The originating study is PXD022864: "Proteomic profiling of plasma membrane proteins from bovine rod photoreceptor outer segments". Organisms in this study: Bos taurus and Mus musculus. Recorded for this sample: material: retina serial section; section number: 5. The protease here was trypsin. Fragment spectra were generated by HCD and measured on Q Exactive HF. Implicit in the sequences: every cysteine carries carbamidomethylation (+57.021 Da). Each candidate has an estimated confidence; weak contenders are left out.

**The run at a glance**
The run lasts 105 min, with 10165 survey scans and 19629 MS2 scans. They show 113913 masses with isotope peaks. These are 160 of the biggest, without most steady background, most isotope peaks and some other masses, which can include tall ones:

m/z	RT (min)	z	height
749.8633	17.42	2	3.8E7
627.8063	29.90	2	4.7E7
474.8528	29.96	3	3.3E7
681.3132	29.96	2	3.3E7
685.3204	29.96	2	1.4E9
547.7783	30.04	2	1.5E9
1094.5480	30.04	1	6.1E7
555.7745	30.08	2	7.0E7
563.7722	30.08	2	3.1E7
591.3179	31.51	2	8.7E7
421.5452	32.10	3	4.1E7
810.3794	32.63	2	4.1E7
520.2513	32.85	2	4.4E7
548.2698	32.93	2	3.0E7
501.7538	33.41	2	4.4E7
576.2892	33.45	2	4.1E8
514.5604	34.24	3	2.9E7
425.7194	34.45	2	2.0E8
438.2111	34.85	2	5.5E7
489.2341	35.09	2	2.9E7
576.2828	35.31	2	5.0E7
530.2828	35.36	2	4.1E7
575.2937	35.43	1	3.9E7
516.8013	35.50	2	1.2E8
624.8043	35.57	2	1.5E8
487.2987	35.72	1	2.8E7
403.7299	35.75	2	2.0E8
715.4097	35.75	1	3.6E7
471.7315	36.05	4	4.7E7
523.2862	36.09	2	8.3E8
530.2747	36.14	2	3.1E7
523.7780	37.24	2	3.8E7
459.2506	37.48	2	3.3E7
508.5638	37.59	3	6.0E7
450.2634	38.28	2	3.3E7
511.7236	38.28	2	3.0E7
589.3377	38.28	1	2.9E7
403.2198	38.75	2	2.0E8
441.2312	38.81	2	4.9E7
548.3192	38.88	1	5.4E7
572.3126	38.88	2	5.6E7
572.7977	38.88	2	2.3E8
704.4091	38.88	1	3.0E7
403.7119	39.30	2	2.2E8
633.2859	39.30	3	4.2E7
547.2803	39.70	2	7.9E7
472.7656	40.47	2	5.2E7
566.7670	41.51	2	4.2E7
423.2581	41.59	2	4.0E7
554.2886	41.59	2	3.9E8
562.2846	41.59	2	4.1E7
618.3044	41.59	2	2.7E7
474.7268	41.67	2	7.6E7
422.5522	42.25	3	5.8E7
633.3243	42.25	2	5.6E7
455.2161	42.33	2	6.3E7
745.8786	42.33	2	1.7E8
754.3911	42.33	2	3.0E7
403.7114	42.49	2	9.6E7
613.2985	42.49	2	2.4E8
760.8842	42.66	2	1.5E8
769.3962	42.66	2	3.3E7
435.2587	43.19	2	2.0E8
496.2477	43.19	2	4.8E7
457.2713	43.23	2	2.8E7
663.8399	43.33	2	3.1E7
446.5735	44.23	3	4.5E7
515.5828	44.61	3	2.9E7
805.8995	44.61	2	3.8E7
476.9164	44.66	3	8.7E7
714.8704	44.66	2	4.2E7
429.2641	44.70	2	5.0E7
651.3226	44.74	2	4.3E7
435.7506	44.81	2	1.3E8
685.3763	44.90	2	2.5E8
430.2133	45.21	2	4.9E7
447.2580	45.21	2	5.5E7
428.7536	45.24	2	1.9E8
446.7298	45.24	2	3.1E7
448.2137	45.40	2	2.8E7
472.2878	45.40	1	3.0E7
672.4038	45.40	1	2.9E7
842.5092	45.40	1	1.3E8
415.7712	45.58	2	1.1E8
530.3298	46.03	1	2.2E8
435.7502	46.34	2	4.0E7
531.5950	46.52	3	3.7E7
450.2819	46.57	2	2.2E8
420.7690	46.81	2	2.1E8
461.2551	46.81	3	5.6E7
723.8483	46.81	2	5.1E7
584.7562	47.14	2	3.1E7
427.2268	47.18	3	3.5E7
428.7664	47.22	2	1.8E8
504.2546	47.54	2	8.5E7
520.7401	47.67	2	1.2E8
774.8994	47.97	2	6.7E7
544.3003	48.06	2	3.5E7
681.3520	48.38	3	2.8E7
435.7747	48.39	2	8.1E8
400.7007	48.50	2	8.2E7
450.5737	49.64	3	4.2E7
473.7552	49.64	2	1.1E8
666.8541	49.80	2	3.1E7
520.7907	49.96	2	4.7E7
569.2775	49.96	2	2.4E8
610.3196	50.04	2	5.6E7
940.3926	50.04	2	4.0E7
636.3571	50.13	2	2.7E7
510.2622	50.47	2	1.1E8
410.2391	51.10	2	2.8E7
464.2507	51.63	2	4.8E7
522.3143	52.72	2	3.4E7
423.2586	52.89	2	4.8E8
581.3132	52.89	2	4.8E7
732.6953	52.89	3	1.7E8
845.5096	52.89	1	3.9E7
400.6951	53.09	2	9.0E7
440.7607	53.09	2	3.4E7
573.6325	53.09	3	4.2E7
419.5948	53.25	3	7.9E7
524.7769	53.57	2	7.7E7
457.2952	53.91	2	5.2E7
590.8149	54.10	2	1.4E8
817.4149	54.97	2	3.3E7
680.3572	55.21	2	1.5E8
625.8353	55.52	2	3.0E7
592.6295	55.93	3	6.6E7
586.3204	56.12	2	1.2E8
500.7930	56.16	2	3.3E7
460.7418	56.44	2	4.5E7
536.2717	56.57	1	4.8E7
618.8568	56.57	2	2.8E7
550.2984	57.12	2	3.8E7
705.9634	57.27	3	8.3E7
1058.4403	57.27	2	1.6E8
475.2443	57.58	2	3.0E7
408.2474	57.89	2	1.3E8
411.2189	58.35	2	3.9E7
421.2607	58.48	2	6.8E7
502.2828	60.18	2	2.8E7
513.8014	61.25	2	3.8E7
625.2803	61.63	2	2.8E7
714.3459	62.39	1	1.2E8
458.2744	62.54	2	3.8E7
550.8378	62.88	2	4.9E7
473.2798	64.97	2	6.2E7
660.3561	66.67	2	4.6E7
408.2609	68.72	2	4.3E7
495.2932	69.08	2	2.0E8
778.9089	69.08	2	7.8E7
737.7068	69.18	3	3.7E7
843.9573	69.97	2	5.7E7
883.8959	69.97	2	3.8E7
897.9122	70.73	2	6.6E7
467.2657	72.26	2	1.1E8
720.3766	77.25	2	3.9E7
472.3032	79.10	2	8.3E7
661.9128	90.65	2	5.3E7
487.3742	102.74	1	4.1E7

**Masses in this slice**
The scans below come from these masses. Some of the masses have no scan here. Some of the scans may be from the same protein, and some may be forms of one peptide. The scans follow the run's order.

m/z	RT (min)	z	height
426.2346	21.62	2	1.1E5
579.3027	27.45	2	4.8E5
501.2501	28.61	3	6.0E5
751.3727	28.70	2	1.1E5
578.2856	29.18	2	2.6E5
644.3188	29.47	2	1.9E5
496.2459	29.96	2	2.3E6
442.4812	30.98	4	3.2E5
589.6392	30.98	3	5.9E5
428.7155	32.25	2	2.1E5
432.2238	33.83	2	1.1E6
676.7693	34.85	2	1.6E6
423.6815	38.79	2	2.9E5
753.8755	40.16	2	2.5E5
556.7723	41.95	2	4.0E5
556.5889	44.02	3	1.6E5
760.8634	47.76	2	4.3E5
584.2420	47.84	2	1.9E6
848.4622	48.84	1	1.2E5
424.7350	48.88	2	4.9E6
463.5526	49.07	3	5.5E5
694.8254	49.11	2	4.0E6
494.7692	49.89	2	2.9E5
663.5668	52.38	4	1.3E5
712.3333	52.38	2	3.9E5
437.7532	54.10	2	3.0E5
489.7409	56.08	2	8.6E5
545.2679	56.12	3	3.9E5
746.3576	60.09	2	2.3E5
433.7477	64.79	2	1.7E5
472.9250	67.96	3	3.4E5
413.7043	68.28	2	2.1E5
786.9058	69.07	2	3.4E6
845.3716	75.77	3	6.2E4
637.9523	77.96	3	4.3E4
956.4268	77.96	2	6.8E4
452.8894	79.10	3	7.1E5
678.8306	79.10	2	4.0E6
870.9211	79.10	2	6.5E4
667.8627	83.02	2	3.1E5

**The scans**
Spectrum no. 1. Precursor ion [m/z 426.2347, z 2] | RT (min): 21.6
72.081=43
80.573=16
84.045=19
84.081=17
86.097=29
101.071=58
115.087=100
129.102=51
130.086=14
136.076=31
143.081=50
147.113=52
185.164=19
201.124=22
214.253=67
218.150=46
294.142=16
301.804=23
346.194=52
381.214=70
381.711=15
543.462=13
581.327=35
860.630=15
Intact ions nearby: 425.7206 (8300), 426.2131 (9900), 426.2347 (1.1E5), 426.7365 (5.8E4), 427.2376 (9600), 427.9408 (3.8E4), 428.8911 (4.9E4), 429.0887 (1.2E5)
Annotated peaks: 147.113 y1 +K, 218.150 y2 +A, 381.214 y3 +Y, 581.327 y5 +TV, 143.081 b2 +AA, 129.102 y1-H2O, 130.086 y1-NH3, 201.124 y2-NH3, 346.194 y6-H2O^2, 381.711 y7-H2O^2, 115.087 a2, 72.081 immonium V, 84.045 immonium Q-NH3, 84.081 immonium K-NH3, 101.071 immonium Q, 136.076 immonium Y
Proposed sequence: AAQTVYAK
Reliability: 0.99

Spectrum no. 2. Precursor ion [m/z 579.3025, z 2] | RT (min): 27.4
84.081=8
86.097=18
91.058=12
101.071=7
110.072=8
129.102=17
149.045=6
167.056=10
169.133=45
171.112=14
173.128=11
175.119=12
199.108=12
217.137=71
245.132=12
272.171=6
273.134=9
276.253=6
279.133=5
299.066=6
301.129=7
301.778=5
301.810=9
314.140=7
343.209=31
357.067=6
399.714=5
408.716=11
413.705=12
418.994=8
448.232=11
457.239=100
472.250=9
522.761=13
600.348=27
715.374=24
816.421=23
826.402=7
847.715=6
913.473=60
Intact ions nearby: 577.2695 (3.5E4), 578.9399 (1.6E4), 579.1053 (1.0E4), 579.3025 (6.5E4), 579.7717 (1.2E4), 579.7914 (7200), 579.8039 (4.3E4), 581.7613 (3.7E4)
Annotated peaks: 175.119 y1 +R, 343.209 y3 +PA, 472.250 y4 +E, 600.348 y5 +K, 715.374 y6 +D, 816.421 y7 +T, 408.716 y7^2, 913.473 y8 +P, 457.239 y8^2, 522.761 y9^2 +M, 245.132 b2 +IM, 399.714 y7-H2O^2, 448.232 y8-H2O^2, 217.137 a2, 171.112 int. PT-CO, 199.108 int. PT, 84.081 immonium K-NH3, 86.097 immonium L/I
Proposed sequence: IMPTDKEPAR
Reliability: 0.99

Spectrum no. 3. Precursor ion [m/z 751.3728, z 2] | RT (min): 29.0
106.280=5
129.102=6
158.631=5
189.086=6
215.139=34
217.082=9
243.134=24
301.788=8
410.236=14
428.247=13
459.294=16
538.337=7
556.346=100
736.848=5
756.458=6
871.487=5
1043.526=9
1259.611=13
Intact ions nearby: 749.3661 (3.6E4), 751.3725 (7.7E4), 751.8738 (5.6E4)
Annotated peaks: 459.294 y4, 556.346 y5 +P, 756.458 y7 +SI, 871.487 y8 +D, 1043.526 y10 +DG, 1259.611 y12 +SE, 243.134 b2 +LE, 129.102 y1-H2O, 538.337 y5-H2O, 215.139 a2, 189.086 int. ES-CO, 217.082 int. ES, 410.236 int. PPSK
Proposed sequence: LESEDGDSIPPSKK
Reliability: 0.90

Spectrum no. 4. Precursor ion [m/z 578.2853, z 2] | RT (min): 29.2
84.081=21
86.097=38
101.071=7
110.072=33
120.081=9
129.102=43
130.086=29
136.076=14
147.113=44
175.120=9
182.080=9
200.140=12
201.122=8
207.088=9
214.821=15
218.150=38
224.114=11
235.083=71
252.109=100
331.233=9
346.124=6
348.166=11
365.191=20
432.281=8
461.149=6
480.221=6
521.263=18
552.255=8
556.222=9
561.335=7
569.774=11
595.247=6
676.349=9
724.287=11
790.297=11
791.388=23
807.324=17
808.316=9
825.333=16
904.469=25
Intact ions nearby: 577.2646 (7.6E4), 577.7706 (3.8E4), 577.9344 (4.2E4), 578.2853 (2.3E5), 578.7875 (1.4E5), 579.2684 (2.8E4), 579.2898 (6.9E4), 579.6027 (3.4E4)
Annotated peaks: 147.113 y1 +K, 218.150 y2 +A, 331.233 y3 +L, 432.281 y4 +T, 676.349 y6 +DE, 791.388 y7 +D, 904.469 y8 +L, 521.263 y9^2 +H, 252.109 b2 +NH, 365.191 b3 +L, 480.221 b4 +D, 595.247 b5 +D, 724.287 b6 +E, 825.333 b7 +T, 129.102 y1-H2O, 130.086 y1-NH3, 200.140 y2-H2O, 201.122 y2-NH3, 235.083 b2-NH3, 348.166 b3-NH3, 807.324 b7-H2O, 808.316 b7-NH3, 224.114 a2, 569.774 p-NH3^2, 346.124 int. DET, 461.149 int. DDET, 84.081 immonium K-NH3, 86.097 immonium L/I, 110.072 immonium H
Proposed sequence: NHLDDETLAK
Reliability: 0.99

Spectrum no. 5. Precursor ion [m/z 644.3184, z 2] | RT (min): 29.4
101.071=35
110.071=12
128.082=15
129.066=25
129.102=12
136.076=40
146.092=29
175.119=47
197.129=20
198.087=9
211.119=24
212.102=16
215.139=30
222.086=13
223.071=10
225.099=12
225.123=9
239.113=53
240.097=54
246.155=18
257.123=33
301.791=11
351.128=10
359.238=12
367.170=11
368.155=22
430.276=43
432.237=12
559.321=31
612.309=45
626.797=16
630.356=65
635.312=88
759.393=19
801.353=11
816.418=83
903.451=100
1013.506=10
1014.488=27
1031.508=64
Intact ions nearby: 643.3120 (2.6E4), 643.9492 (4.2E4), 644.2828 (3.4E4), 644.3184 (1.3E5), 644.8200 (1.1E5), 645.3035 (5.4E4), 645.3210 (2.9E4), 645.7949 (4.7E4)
Annotated peaks: 175.119 y1 +R, 246.155 y2 +A, 359.238 y3 +L, 430.276 y4 +A, 559.321 y5 +E, 630.356 y6 +A, 759.393 y7 +E, 816.418 y8 +G, 903.451 y9 +S, 1031.508 y10 +Q, 257.123 b2 +QQ, 1013.506 y10-H2O, 1014.488 y10-NH3, 239.113 b2-H2O, 240.097 b2-NH3, 367.170 b3-H2O, 368.155 b3-NH3, 101.071 a1, 635.312 p-H2O^2
Proposed sequence: QQQSGEAEALAR
Reliability: 0.99

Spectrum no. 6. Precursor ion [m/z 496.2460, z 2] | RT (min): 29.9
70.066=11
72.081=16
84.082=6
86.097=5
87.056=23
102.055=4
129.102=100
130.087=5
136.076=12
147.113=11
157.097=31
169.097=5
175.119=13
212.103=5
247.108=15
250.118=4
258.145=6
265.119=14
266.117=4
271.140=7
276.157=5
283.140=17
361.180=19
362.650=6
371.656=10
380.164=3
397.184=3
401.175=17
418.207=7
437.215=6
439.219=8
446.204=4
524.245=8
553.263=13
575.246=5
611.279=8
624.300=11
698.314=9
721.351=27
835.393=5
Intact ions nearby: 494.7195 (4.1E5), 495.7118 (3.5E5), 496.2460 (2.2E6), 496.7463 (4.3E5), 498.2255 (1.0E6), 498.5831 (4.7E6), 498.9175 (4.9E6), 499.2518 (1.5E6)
Annotated peaks: 147.113 y1 +K, 276.157 y2 +E, 439.219 y3 +Y, 624.300 y5 +AN, 721.351 y6 +P, 361.180 y6^2, 835.393 y7 +N, 418.207 y7^2, 157.097 b2 +GV, 271.140 b3 +N, 130.087 y1-NH3, 258.145 y2-H2O, 129.102 a2, 169.097 int. PA, 212.103 int. NP, 283.140 int. NPA, 397.184 int. NPAN, 446.204 int. PANY, 575.246 int. PANYE, 70.066 immonium P, 72.081 immonium V, 84.082 immonium K-NH3, 87.056 immonium N, 102.055 immonium E, 136.076 immonium Y
Proposed sequence: GVNPANYEK
Reliability: 0.99
Likely also present: EYSSSFDR (2+), giving 175.119 y1, 437.215 y3, 524.245 y4, 611.279 y5, 698.314 y6

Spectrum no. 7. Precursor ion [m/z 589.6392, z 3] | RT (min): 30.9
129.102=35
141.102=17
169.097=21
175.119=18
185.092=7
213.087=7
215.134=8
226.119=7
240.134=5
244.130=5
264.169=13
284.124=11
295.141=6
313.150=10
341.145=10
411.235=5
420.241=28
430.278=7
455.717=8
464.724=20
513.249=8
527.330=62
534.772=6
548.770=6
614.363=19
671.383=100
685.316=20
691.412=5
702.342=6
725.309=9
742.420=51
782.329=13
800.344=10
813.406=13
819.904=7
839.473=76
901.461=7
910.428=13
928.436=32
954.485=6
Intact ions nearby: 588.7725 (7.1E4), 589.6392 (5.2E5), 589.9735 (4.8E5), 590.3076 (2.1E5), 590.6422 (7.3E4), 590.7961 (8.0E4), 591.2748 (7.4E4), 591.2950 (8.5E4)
Annotated peaks: 175.119 y1 +R, 430.278 y4 +AAL, 527.330 y5 +P, 264.169 y5^2, 614.363 y6 +S, 671.383 y7 +G, 742.420 y8 +A, 839.473 y9 +P, 420.241 y9^2, 819.904 y17^2, 685.316 b7, 813.406 b8 +K, 928.436 b9 +D, 464.724 b9^2, 513.249 b10^2 +P, 548.770 b11^2 +A, 411.235 y9-H2O^2, 169.097 b2-NH3, 226.119 b5-H2O^2, 910.428 b9-H2O, 455.717 b9-H2O^2, 185.092 int. SP, 213.087 int. DP, 240.134 int. PAA, 244.130 int. DK, 284.124 int. PGE, 313.150 int. PAGS, 341.145 int. GPGE
Proposed sequence: KGPGETDKDPAGSPAALR
Reliability: 0.99

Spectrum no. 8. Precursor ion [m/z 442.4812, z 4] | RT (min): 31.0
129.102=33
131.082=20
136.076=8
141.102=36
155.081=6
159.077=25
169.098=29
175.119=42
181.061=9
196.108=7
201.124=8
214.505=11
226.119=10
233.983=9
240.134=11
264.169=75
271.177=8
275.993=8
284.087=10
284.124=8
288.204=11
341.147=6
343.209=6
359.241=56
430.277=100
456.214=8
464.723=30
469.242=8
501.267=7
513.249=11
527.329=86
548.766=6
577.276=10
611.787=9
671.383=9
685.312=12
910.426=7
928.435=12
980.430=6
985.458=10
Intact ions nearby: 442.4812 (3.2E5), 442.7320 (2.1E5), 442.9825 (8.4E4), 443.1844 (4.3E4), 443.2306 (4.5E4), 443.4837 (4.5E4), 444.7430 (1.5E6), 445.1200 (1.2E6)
Same neutral mass as scan 7, at another charge and at about the same time. Recurring here: that scan's b9^2, b10^2, b11^2, y1, y4, y5, y5^2 and y7.
Annotated peaks: 175.119 y1 +R, 288.204 y2 +L, 359.241 y3 +A, 430.277 y4 +A, 527.329 y5 +P, 264.169 y5^2, 671.383 y7 +GS, 469.242 b5, 685.312 b7 +TD, 928.435 b9 +KD, 464.723 b9^2, 513.249 b10^2 +P, 548.766 b11^2 +A, 577.276 b12^2 +G, 271.177 y2-NH3, 169.098 b2-NH3, 226.119 b5-H2O^2, 910.426 b9-H2O, 456.214 b9-NH3^2, 611.787 b13-H2O^2, 155.081 int. GP, 240.134 int. PAA, 284.124 int. PGE, 341.147 int. GPGE
Proposed sequence: KGPGETDKDPAGSPAALR
Reliability: 0.99

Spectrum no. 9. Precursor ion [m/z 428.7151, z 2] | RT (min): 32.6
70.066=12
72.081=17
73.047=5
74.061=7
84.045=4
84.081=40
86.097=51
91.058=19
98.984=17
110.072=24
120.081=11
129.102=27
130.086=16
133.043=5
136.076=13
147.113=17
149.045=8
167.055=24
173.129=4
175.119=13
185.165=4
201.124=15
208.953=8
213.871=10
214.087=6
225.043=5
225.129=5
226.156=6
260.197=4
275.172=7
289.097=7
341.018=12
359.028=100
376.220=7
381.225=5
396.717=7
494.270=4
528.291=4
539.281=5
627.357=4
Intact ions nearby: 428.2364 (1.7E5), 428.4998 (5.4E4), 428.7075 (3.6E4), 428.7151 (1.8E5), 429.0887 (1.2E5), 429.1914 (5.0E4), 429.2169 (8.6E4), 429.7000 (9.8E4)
Annotated peaks: 147.113 y1 +K, 275.172 y3 +GA, 376.220 y4 +T, 539.281 y5 +Y, 129.102 y1-H2O, 130.086 y1-NH3, 201.124 y2-NH3, 396.717 p-CH4SO^2, 74.061 immonium T, 84.081 immonium K-NH3, 86.097 immonium L/I, 136.076 immonium Y
Proposed sequence: M(ox)GIYTGAK
Reliability: 0.99

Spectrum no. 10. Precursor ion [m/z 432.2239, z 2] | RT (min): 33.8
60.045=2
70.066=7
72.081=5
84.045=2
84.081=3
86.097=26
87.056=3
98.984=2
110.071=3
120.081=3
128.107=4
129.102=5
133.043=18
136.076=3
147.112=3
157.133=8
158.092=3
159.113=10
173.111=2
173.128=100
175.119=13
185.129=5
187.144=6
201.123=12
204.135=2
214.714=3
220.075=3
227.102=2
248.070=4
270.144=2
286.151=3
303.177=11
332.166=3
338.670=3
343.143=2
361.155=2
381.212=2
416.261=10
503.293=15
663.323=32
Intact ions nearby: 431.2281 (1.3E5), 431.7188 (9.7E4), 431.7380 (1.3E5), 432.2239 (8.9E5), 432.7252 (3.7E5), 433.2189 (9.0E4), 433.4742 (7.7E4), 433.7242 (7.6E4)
Annotated peaks: 175.119 y1 +R, 303.177 y3 +GA, 416.261 y4 +L, 503.293 y5 +S, 663.323 y6 +C, 332.166 y6^2, 201.123 b2 +SI, 361.155 b3 +C, 158.092 y1-NH3, 286.151 y3-NH3, 343.143 b3-H2O, 60.045 a1, 173.128 a2, 220.075 int. CS-CO, 248.070 int. CS, 86.097 immonium L/I, 133.043 immonium C(cam)
Proposed sequence: SICSLGAR
Reliability: 0.99

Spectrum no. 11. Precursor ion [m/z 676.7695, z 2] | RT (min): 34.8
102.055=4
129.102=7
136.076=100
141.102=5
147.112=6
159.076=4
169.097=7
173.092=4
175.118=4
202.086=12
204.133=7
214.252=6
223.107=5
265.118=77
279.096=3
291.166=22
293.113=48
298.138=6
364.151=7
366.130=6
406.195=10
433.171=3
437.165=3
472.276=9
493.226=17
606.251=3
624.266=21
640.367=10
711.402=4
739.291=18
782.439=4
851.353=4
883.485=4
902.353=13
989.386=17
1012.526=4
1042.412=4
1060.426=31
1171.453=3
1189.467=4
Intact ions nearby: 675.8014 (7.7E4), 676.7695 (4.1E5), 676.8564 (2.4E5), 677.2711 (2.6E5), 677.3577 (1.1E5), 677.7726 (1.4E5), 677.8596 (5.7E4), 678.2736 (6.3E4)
Annotated peaks: 147.112 y1 +K, 204.133 y2 +G, 291.166 y3 +S, 406.195 y4 +D, 493.226 y5 +S, 624.266 y6 +M, 739.291 y7 +D, 902.353 y8 +Y, 989.386 y9 +S, 1060.426 y10 +A, 1189.467 y11 +E, 293.113 b2 +YE, 364.151 b3 +A, 129.102 y1-H2O, 606.251 y6-H2O, 1042.412 y10-H2O, 1171.453 y11-H2O, 433.171 b4-H2O, 265.118 a2, 159.076 int. AS, 279.096 int. YD, 366.130 int. SYD, 437.165 int. ASYD, 102.055 immonium E, 136.076 immonium Y
Proposed sequence: YEASYDMSDSGK
Reliability: 0.99

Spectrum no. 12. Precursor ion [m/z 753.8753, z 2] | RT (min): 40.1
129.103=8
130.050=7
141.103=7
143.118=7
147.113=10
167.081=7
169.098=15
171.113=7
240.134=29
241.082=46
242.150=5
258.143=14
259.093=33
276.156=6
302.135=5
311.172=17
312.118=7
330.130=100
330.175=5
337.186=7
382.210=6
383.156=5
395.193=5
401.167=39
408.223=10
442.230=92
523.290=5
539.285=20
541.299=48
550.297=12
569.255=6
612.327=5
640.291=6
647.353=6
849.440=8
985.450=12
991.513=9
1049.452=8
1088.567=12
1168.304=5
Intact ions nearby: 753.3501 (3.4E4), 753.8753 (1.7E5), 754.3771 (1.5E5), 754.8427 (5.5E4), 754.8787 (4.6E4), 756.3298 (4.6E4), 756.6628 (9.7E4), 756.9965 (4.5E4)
Annotated peaks: nothing assigned
Proposed sequence: unknown

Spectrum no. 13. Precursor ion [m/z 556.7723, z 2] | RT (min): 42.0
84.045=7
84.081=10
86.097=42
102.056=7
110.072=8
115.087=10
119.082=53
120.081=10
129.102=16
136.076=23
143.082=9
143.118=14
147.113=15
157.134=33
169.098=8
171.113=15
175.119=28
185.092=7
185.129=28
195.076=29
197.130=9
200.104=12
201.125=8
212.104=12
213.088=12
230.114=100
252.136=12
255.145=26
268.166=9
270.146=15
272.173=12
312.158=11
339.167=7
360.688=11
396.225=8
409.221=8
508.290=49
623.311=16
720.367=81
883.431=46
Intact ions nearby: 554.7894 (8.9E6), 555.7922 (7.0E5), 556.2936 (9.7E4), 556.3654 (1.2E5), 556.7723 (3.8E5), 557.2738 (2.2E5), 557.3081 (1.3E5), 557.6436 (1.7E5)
Annotated peaks: 175.119 y1 +R, 409.221 y3 +YA, 508.290 y4 +V, 623.311 y5 +D, 312.158 y5^2, 720.367 y6 +P, 360.688 y6^2, 883.431 y7 +Y, 230.114 b2 +TQ, 212.104 b2-H2O, 213.088 b2-NH3, 84.045 immonium Q-NH3, 136.076 immonium Y
Proposed sequence: TQYPDVYAR
Reliability: 0.99

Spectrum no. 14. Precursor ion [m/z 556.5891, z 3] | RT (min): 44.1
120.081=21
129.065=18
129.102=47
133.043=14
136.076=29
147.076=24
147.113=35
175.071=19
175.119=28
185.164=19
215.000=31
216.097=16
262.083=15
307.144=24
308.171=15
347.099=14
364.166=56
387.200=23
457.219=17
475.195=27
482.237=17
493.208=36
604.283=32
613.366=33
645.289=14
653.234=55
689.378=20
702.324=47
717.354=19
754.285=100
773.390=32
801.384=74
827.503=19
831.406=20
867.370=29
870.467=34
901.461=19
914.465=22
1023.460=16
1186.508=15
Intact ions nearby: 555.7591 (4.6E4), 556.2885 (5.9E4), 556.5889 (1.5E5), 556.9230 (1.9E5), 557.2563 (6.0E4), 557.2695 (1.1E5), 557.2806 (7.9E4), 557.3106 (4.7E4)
Annotated peaks: 147.113 y1 +K, 307.144 y2 +C, 364.166 y3 +G, 493.208 y4 +E, 653.234 y5 +C, 754.285 y6 +T, 867.370 y7 +I, 1023.460 y9 +GV, 1186.508 y10 +Y, 175.071 b2 +SS, 482.237 b5 +GIH, 645.289 b6 +Y, 702.324 b7 +G, 801.384 b8 +V, 914.465 b9 +I, 129.102 y1-H2O, 475.195 y4-H2O, 147.076 a2, 773.390 a8, 262.083 int. TC, 308.171 int. GIH, 347.099 int. CEG, 457.219 int. HYGV, 133.043 immonium C(cam), 136.076 immonium Y
Proposed sequence: SSGIHYGVITCEGCK
Reliability: 0.99

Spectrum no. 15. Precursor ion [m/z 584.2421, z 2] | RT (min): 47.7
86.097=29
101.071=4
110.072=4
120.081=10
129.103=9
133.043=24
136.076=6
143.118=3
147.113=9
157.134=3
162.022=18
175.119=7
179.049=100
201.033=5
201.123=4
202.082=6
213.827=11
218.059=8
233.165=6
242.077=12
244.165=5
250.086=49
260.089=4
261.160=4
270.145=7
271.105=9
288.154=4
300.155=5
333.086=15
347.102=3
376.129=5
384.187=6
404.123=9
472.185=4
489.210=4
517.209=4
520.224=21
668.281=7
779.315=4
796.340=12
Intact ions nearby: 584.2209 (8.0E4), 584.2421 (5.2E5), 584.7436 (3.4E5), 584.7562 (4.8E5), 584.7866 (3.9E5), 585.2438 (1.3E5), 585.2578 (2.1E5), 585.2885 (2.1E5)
Annotated peaks: 179.049 y1 +C, 250.086 y2 +A, 218.059 b2 +GC, 333.086 b3 +D, 404.123 b4 +A, 517.209 b5 +L, 376.129 a4, 489.210 a5, 201.123 int. SL, 202.082 int. NS, 270.145 int. SSL-H2O, 288.154 int. SSL, 300.155 int. DAL, 347.102 int. CDA, 86.097 immonium L/I, 133.043 immonium C(cam)
Proposed sequence: GCDALNSSLAC
Reliability: 0.99

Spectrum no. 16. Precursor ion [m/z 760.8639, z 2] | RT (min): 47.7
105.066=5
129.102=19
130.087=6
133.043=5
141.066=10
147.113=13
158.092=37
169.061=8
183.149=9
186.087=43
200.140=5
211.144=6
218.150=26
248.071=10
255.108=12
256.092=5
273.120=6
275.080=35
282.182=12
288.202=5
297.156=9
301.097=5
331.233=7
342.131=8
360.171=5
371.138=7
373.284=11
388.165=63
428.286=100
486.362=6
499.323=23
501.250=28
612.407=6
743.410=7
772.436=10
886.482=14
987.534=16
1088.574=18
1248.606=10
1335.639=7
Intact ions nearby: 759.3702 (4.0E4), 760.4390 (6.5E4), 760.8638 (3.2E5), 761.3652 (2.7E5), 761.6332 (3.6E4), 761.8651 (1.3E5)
Annotated peaks: 147.113 y1 +K, 218.150 y2 +A, 331.233 y3 +L, 428.286 y4 +P, 499.323 y5 +A, 612.407 y6 +L, 772.436 y7 +C, 886.482 y8 +N, 987.534 y9 +T, 1088.574 y10 +T, 1248.606 y11 +C, 1335.639 y12 +S, 186.087 b2 +NA, 273.120 b3 +S, 129.102 y1-H2O, 130.087 y1-NH3, 200.140 y2-H2O, 169.061 b2-NH3, 255.108 b3-H2O, 256.092 b3-NH3, 158.092 a2, 183.149 int. PL-CO, 211.144 int. PL, 248.071 int. SC, 275.080 int. NC, 282.182 int. LAP, 388.165 int. NCL, 133.043 immonium C(cam)
Proposed sequence: NASCTTNCLAPLAK
Reliability: 0.99

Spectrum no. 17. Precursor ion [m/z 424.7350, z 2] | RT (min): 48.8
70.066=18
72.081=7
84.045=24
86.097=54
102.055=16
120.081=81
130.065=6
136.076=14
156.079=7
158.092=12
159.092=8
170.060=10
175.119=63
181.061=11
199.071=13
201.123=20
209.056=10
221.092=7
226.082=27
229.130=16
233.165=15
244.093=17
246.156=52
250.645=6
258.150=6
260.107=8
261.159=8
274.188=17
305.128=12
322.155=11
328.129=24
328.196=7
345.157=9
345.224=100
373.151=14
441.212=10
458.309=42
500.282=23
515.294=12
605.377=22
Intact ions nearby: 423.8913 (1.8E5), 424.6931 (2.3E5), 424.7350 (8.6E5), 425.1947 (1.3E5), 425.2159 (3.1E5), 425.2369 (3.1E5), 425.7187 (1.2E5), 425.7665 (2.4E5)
Annotated peaks: 175.119 y1 +R, 246.156 y2 +A, 345.224 y3 +V, 458.309 y4 +L, 605.377 y5 +F, 244.093 b2 +EN, 158.092 y1-NH3, 229.130 y2-NH3, 328.196 y3-NH3, 226.082 b2-H2O, 373.151 b3-H2O, 102.055 a1, 233.165 int. FL-CO, 261.159 int. FL, 72.081 immonium V, 84.045 immonium E-H2O, 86.097 immonium L/I, 120.081 immonium F
Proposed sequence: ENFLVAR
Reliability: 0.99

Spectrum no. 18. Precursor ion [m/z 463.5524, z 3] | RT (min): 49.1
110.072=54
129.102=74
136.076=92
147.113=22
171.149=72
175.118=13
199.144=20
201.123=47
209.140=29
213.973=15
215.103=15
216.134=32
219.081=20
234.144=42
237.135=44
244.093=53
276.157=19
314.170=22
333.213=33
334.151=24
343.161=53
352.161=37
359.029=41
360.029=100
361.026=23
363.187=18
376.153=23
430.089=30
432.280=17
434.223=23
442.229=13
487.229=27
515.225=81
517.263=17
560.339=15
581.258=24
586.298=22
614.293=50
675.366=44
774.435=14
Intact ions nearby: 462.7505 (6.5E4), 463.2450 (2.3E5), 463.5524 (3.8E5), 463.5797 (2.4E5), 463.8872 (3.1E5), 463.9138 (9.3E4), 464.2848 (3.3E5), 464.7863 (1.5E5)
Annotated peaks: 276.157 y2 +KE, 363.187 y3 +S, 434.223 y4 +A, 581.258 y5 +M(ox), 199.144 b2 +VV, 314.170 b3 +D, 517.263 y5-CH4SO, 171.149 a2, 376.153 int. DLM(ox), 136.076 immonium Y
Proposed sequence: VVDLM(ox)AYM(ox)ASKE
Reliability: 0.99

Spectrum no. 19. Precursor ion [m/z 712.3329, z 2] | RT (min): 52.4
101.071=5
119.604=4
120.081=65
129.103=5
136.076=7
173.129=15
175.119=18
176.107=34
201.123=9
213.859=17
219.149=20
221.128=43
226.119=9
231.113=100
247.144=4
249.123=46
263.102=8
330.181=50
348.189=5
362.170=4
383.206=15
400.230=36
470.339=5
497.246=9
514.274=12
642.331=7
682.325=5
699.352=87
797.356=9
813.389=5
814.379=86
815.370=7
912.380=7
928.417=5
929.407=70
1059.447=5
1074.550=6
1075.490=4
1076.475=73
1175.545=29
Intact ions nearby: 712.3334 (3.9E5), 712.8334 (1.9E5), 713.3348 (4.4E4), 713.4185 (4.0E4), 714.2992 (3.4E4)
Annotated peaks: 175.119 y1 +R, 400.230 y3 +PQ, 514.274 y4 +N, 642.331 y5 +Q, 699.352 y6 +G, 814.379 y7 +N(deam), 929.407 y8 +D, 1076.475 y9 +F, 1175.545 y10 +V, 249.123 b2 +FT, 348.189 b3 +V, 383.206 y3-NH3, 497.246 y4-NH3, 682.325 y6-NH3, 797.356 y7-NH3, 912.380 y8-NH3, 1059.447 y9-NH3, 231.113 b2-H2O, 330.181 b3-H2O, 221.128 a2, 173.129 int. TV-CO, 201.123 int. TV, 219.149 int. VF-CO, 226.119 int. PQ, 247.144 int. VF, 263.102 int. FD, 362.170 int. VFD, 101.071 immonium Q, 120.081 immonium F
Proposed sequence: FTVFDN(deam)GQNPQR
Reliability: 0.99

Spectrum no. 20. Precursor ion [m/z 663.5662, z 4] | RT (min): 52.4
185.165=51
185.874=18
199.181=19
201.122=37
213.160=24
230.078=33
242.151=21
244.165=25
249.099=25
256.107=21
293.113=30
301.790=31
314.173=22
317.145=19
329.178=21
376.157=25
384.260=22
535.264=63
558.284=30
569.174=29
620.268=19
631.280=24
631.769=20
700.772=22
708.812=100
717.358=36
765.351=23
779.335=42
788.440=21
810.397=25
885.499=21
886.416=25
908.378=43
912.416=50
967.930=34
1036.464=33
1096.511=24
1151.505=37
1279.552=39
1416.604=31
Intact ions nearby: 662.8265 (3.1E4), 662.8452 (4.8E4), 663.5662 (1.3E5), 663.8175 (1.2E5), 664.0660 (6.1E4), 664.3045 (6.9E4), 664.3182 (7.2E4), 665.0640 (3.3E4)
Annotated peaks: 535.264 y4, 779.335 y6 +DE, 908.378 y7 +E, 1036.464 y8 +K, 1151.505 y9 +D, 1279.552 y10 +Q, 1416.604 y11 +H, 708.812 y11^2, 765.351 y12^2 +I, 886.416 y14^2 +EL, 967.930 y15^2 +Y, 1096.511 y17^2 +QE, 717.358 b6, 631.280 y10-H2O^2, 631.769 y10-NH3^2, 201.122 int. SI, 242.151 int. IQ, 293.113 int. EY
Proposed sequence: KMSIQEYELIHQDKEDESCLR
Reliability: 0.99

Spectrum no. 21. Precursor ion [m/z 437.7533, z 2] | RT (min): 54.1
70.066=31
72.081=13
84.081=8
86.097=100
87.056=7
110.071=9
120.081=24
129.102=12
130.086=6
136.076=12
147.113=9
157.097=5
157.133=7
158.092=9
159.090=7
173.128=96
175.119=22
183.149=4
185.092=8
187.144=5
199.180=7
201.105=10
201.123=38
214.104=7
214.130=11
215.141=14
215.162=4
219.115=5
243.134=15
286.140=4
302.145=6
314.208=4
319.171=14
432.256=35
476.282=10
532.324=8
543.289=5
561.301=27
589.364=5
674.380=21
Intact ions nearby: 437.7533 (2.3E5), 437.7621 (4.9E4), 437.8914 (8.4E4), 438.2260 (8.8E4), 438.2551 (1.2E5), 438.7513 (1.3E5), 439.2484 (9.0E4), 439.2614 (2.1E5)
Annotated peaks: 175.119 y1 +R, 319.171 y3 +SG, 432.256 y4 +I, 561.301 y5 +E, 674.380 y6 +L, 201.123 b2 +SL, 314.208 b3 +L, 158.092 y1-NH3, 214.130 y2-H2O, 302.145 y3-NH3, 543.289 y5-H2O, 173.128 a2, 215.141 int. LE-CO, 243.134 int. LE, 86.097 immonium L/I
Proposed sequence: SLLEISGR
Reliability: 0.95

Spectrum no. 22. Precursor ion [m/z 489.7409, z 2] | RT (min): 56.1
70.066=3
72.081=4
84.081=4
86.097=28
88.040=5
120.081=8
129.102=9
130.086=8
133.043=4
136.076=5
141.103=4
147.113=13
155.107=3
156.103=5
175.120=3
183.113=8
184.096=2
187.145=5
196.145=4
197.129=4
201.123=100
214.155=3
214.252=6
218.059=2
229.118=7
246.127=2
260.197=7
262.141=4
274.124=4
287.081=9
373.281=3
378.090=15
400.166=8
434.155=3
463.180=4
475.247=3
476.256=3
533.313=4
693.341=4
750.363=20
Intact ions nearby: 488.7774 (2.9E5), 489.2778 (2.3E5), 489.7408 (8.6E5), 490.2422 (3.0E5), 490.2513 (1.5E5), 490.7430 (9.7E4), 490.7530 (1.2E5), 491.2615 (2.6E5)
Annotated peaks: 147.113 y1 +K, 260.197 y2 +L, 373.281 y3 +L, 533.313 y4 +C, 693.341 y5 +C, 750.363 y6 +G, 229.118 b2 +DL, 129.102 y1-H2O, 130.086 y1-NH3, 88.040 a1, 201.123 a2, 218.059 int. GC, 246.127 int. CL-CO, 274.124 int. CL, 378.090 int. GCC, 434.155 int. CCL, 84.081 immonium K-NH3, 86.097 immonium L/I, 133.043 immonium C(cam)
Proposed sequence: DLGCCLLK
Reliability: 0.99

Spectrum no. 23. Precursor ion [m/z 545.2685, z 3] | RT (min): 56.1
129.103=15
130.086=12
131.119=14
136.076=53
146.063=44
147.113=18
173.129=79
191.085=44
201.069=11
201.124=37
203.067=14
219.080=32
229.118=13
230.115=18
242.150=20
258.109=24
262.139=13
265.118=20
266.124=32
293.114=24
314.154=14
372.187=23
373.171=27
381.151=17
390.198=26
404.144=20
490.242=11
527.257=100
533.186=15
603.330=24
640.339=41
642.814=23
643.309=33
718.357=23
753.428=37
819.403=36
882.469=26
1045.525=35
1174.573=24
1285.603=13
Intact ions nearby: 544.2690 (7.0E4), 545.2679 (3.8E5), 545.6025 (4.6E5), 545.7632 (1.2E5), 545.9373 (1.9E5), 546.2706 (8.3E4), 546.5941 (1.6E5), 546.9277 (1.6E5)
Annotated peaks: 147.113 y1 +K, 262.139 y2 +D, 390.198 y3 +Q, 527.257 y4 +H, 640.339 y5 +I, 753.428 y6 +L, 882.469 y7 +E, 1045.525 y8 +Y, 1174.573 y9 +E, 219.080 b2 +MS, 129.103 y1-H2O, 130.086 y1-NH3, 372.187 y3-H2O, 373.171 y3-NH3, 1285.603 y10-NH3, 642.814 y10-H2O^2, 643.309 y10-NH3^2, 201.069 b2-H2O, 314.154 b3-H2O, 191.085 a2, 173.129 int. SI-CO, 201.124 int. SI, 230.115 int. QE-CO, 242.150 int. IQ, 258.109 int. QE, 265.118 int. EY-CO, 266.124 int. HQ, 293.114 int. EY, 381.151 int. HQD, 136.076 immonium Y
Proposed sequence: MSIQEYELIHQDK
Reliability: 0.99

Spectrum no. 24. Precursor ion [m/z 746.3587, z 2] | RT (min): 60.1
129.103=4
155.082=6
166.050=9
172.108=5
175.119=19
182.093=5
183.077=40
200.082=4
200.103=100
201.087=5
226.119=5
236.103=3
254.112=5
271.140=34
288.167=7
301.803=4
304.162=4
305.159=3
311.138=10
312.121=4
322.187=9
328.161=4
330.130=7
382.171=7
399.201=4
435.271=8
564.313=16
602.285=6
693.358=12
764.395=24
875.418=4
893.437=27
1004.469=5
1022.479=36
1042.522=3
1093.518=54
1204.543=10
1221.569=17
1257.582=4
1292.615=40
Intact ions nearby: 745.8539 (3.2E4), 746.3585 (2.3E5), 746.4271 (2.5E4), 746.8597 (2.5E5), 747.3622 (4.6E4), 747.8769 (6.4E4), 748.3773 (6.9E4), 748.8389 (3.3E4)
Annotated peaks: 175.119 y1 +R, 322.187 y2 +F, 435.271 y3 +L, 564.313 y4 +E, 693.358 y5 +E, 764.395 y6 +A, 893.437 y7 +E, 1022.479 y8 +E, 1093.518 y9 +A, 1221.569 y10 +Q, 1292.615 y11 +A, 200.103 b2 +AQ, 271.140 b3 +A, 399.201 b4 +Q, 305.159 y2-NH3, 1004.469 y8-H2O, 1204.543 y10-NH3, 602.285 y10-H2O^2, 182.093 b2-H2O, 183.077 b2-NH3, 254.112 b3-NH3, 382.171 b4-NH3, 172.108 a2, 201.087 int. AE, 312.121 int. AEE-H2O, 328.161 int. QAQ, 330.130 int. AEE
Proposed sequence: AQAQAEEAEELFR
Reliability: 0.99

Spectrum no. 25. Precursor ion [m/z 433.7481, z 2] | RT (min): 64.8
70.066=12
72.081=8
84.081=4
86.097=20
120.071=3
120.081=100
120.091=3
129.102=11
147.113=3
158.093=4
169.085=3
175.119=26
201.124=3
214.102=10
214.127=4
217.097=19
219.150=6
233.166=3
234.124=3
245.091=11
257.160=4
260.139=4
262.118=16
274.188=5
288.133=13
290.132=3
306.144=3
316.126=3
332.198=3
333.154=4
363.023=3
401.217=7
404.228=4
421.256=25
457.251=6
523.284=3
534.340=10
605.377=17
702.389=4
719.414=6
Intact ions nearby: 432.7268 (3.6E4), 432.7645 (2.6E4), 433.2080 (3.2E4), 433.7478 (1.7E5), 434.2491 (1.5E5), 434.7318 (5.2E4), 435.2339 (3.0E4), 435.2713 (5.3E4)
Annotated peaks: 175.119 y1 +R, 274.188 y2 +V, 421.256 y3 +F, 534.340 y4 +L, 605.377 y5 +A, 719.414 y6 +N, 262.118 b2 +FN, 333.154 b3 +A, 158.093 y1-NH3, 257.160 y2-NH3, 404.228 y3-NH3, 702.389 y6-NH3, 245.091 b2-NH3, 316.126 b3-NH3, 234.124 a2, 332.198 int. ALF, 72.081 immonium V, 86.097 immonium L/I, 120.081 immonium F
Proposed sequence: FNALFVR
Reliability: 0.99

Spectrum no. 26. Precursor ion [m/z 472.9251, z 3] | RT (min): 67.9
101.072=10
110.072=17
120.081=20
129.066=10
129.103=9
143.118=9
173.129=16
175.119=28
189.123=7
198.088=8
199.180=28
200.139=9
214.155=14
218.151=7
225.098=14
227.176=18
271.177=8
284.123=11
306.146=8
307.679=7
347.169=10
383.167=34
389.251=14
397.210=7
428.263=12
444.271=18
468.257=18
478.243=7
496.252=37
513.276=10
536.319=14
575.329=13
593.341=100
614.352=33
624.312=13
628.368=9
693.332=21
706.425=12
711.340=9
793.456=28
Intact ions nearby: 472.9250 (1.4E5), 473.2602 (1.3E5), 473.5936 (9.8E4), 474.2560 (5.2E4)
Annotated peaks: 175.119 y1 +R, 389.251 y3 +TL, 536.319 y4 +F, 593.341 y5 +G, 706.425 y6 +L, 793.456 y7 +S, 225.098 b2 +HS, 383.167 b4 +TG, 496.252 b5 +L, 624.312 b6 +Q, 711.340 b7 +S, 271.177 y2-NH3, 575.329 y5-H2O, 478.243 b5-H2O, 693.332 b7-H2O, 347.169 b7-H2O^2, 468.257 a5, 306.146 int. GFT, 101.072 immonium Q, 110.072 immonium H, 120.081 immonium F
Proposed sequence: HSTGLQSLGFTLR
Reliability: 0.99

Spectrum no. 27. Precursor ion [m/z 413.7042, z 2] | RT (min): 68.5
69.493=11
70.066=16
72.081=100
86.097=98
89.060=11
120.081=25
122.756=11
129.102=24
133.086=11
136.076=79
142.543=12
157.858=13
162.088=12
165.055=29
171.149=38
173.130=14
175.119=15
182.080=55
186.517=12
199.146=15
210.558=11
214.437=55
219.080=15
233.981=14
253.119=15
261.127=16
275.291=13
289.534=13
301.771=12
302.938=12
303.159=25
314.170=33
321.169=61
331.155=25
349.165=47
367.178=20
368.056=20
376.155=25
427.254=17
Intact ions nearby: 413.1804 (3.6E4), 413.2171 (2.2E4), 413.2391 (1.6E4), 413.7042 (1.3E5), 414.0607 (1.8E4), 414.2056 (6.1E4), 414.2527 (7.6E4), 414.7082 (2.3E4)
Annotated peaks: 182.080 y1 +Y, 253.119 y2 +A, 199.146 b2 +VV, 314.170 b3 +D, 427.254 b4 +L, 171.149 a2, 219.080 int. M(ox)A, 261.127 int. LM(ox), 376.155 int. DLM(ox), 72.081 immonium V, 86.097 immonium L/I, 136.076 immonium Y
Proposed sequence: VVDLM(ox)AY
Reliability: 0.98

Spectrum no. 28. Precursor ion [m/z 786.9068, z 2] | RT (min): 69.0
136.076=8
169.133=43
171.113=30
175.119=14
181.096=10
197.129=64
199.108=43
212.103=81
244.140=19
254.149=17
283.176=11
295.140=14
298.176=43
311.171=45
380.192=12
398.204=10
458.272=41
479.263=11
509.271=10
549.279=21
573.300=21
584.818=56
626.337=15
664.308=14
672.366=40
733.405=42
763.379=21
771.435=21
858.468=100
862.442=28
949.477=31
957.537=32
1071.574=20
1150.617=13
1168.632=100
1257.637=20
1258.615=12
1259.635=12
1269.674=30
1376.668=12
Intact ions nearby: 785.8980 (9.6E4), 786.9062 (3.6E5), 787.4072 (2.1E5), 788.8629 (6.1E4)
Annotated peaks: 175.119 y1 +R, 549.279 y4 +LTC, 664.308 y5 +D, 763.379 y6 +V, 862.442 y7 +V, 949.477 y8 +S, 1376.668 y12, 197.129 b2 +VP, 298.176 b3 +T, 1257.637 y11-H2O, 1258.615 y11-NH3, 169.133 a2
Proposed sequence: VPTP(ox)NVSVVDLTCR
Reliability: 0.65

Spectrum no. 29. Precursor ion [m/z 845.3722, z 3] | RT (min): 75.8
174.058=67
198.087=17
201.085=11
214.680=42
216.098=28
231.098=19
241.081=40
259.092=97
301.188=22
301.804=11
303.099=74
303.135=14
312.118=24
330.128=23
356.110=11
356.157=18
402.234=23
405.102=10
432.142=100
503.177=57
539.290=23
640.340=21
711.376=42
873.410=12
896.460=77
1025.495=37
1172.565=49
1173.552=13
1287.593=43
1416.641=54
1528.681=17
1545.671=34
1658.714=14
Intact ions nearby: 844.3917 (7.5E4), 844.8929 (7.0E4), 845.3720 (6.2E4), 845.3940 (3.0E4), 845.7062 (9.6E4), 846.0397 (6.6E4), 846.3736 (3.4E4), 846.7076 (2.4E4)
Annotated peaks: 301.188 y3 +GPK, 402.234 y4 +T, 539.290 y5 +H, 640.340 y6 +T, 711.376 y7 +A, 896.460 y9 +GQ, 1025.495 y10 +E, 1172.565 y11 +F, 1287.593 y12 +D, 1416.641 y13 +E, 1545.671 y14 +E, 873.410 y16^2 +SL, 174.058 b1 +(ac)-M, 303.099 b2 +E, 432.142 b3 +E, 503.177 b4 +A, 1528.681 y14-NH3, 198.087 int. SQ-H2O, 201.085 int. EA, 216.098 int. SQ, 231.098 int. EE-CO, 241.081 int. EE-H2O, 259.092 int. EE, 312.118 int. EEA-H2O, 330.128 int. EEA
Proposed sequence: (ac)-MEEAASQSLEEDFEGQATHTGPK
Reliability: 0.99

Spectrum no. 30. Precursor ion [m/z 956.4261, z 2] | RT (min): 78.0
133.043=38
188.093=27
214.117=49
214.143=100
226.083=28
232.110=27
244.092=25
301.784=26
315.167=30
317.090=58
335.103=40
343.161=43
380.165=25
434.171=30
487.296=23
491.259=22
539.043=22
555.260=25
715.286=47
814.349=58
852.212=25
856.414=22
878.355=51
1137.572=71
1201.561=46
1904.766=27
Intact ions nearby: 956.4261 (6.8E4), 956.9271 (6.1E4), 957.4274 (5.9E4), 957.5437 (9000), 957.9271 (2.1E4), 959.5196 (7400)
Annotated peaks: 555.260 y4, 715.286 y5 +C, 878.355 y6 +Y, 335.103 b3 +SSC, 434.171 b4 +V, 491.259 y4-CH4SO, 1137.572 y9-CH4SO, 317.090 b3-H2O, 133.043 immonium C(cam)
Proposed sequence: SSCVYNPIIYCFM(ox)NK
Reliability: 0.90

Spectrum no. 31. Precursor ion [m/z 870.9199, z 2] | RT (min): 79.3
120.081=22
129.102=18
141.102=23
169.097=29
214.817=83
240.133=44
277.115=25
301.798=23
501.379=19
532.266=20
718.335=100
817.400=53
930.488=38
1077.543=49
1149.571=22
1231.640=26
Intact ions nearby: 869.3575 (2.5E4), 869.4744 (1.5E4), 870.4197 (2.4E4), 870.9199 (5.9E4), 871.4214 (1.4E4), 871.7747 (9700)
Annotated peaks: 532.266 y6, 718.335 y8 +GE, 817.400 y9 +V, 930.488 y10 +L, 1077.543 y11 +F, 277.115 b2 +EF, 129.102 y1-H2O, 141.102 int. PA-CO, 169.097 int. PA, 240.133 int. PAA, 120.081 immonium F
Proposed sequence: EFPAAM(ox)FLVGEGGAAEK picked at isotope +1
Reliability: 0.85

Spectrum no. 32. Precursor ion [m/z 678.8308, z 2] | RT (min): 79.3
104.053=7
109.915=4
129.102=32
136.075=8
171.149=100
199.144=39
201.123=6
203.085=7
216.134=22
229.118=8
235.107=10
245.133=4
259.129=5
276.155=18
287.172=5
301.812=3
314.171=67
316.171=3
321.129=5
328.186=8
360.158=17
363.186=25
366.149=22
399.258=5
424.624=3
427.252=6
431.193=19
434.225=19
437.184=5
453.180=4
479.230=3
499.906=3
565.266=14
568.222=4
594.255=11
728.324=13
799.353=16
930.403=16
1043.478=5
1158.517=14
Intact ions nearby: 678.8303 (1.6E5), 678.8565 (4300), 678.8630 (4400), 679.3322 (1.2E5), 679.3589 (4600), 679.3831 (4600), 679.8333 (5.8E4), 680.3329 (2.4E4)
Relative to scan 18, the neutral mass is about 31.99 Da lighter. Shared peaks include scan 18's b2, b3, y2, y3 and y4.
Annotated peaks: 276.155 y2 +KE, 363.186 y3 +S, 434.225 y4 +A, 565.266 y5 +M, 728.324 y6 +Y, 799.353 y7 +A, 930.403 y8 +M, 1043.478 y9 +L, 1158.517 y10 +D, 199.144 b2 +VV, 314.171 b3 +D, 427.252 b4 +L, 259.129 y2-NH3, 171.149 a2, 399.258 a4, 201.123 int. DL-CO, 203.085 int. MA, 216.134 int. SK, 229.118 int. DL, 235.107 int. AY, 245.133 int. LM, 287.172 int. ASK, 316.171 int. LMA, 328.186 int. VDL, 360.158 int. DLM, 366.149 int. MAY, 431.193 int. DLMA, 437.184 int. AYMA, 453.180 int. YMAS, 479.230 int. LMAY, 104.053 immonium M, 136.075 immonium Y
Proposed sequence: VVDLMAYMASKE
Reliability: 0.99

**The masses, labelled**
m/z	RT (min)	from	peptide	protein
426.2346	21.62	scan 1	AAQTVYAK	Tulp1
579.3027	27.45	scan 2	IMPTDKEPAR	Slc38a3
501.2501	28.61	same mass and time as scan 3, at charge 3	LESEDGDSIPPSKK	Pdc
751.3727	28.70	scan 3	LESEDGDSIPPSKK	Pdc
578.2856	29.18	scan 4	NHLDDETLAK	Rorb
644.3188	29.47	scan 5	QQQSGEAEALAR	Rorb
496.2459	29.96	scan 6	GVNPANYEK	Adprh
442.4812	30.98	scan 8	KGPGETDKDPAGSPAALR	Tulp1
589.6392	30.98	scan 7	KGPGETDKDPAGSPAALR	Tulp1
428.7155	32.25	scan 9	M(ox)GIYTGAK	Pfkp
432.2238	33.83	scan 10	SICSLGAR	Kcnv2
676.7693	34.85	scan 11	YEASYDMSDSGK	Pfkp
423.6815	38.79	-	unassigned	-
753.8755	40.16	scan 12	unassigned	-
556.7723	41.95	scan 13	TQYPDVYAR	Crx
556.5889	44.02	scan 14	SSGIHYGVITCEGCK	Rorb (or a close relative)
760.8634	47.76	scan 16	NASCTTNCLAPLAK	Gapdh (or a close relative)
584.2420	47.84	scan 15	GCDALNSSLAC	Pdc
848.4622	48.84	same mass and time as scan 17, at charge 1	ENFLVAR	Tulp1
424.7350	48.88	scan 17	ENFLVAR	Tulp1
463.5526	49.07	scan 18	VVDLM(ox)AYM(ox)ASKE	Gapdh
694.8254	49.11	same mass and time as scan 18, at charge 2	VVDLM(ox)AYM(ox)ASKE	Gapdh
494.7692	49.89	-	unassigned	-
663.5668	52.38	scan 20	KMSIQEYELIHQDKEDESCLR	Pdc
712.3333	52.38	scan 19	FTVFDN(deam)GQNPQR	Tulp1
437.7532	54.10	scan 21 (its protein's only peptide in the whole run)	SLLEISGR	Meak7 (rests on one peptide)
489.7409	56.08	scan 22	DLGCCLLK	Smpd2
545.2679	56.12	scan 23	MSIQEYELIHQDK	Pdc
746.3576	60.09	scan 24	AQAQAEEAEELFR	Kcnv2
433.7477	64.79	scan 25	FNALFVR	Dync1h1
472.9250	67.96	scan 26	HSTGLQSLGFTLR	Kcnb1 (or a close relative)
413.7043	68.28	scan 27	VVDLM(ox)AY	Gapdh
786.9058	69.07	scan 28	VPTP(ox)NVSVVDLTCR (uncertain)	Gapdh (or a close relative), if the peptide is right
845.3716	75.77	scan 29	(ac)-MEEAASQSLEEDFEGQATHTGPK	Pdc
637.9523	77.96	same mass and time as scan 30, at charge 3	SSCVYNPIIYCFM(ox)NK	Opn1sw
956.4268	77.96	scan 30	SSCVYNPIIYCFM(ox)NK	Opn1sw
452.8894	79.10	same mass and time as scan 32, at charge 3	VVDLMAYMASKE	Gapdh
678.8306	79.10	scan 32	VVDLMAYMASKE	Gapdh
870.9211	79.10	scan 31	EFPAAM(ox)FLVGEGGAAEK picked at isotope +1	Tulp1
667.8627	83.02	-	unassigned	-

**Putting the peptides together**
- Scans 1, 7, 8, 17, 19 and 31: 5 peptides of Tubby-related protein 1 (Tulp1, Q9Z273). These scans cover residues 78-85, 99-105, 194-211, 213-229 and 380-391 of its 543 residues.
- Scans 3, 15, 20, 23 and 29: 5 peptides of Phosducin (Pdc, Q9QW08). These scans cover residues 1-23, 34-47, 69-89 and 145-155 of its 244 residues.
- Scans 4, 5 and 14: 3 peptides of Nuclear receptor ROR-beta (Rorb, Q8R1B8). These scans cover residues 28-42, 120-131 and 410-419 of its 470 residues. 1 of the peptides could also come from a close relative.
- Scans 9 and 11: 2 peptides of ATP-dependent 6-phosphofructokinase, platelet type (Pfkp, Q9WUA3). These scans cover residues 48-55 and 763-774 of its 784 residues.
- Scans 10 and 24: 2 peptides of Potassium voltage-gated channel subfamily V member 2 (Kcnv2, Q8CFS6). These scans cover residues 36-43 and 230-242 of its 562 residues.
- Scans 16, 18, 27 and 32: 3 peptides of Glyceraldehyde-3-phosphate dehydrogenase (Gapdh, P16858). These scans cover residues 147-160 and 322-333 of its 333 residues. 1 of the peptides could also come from a close relative. Scan 28 may belong here too.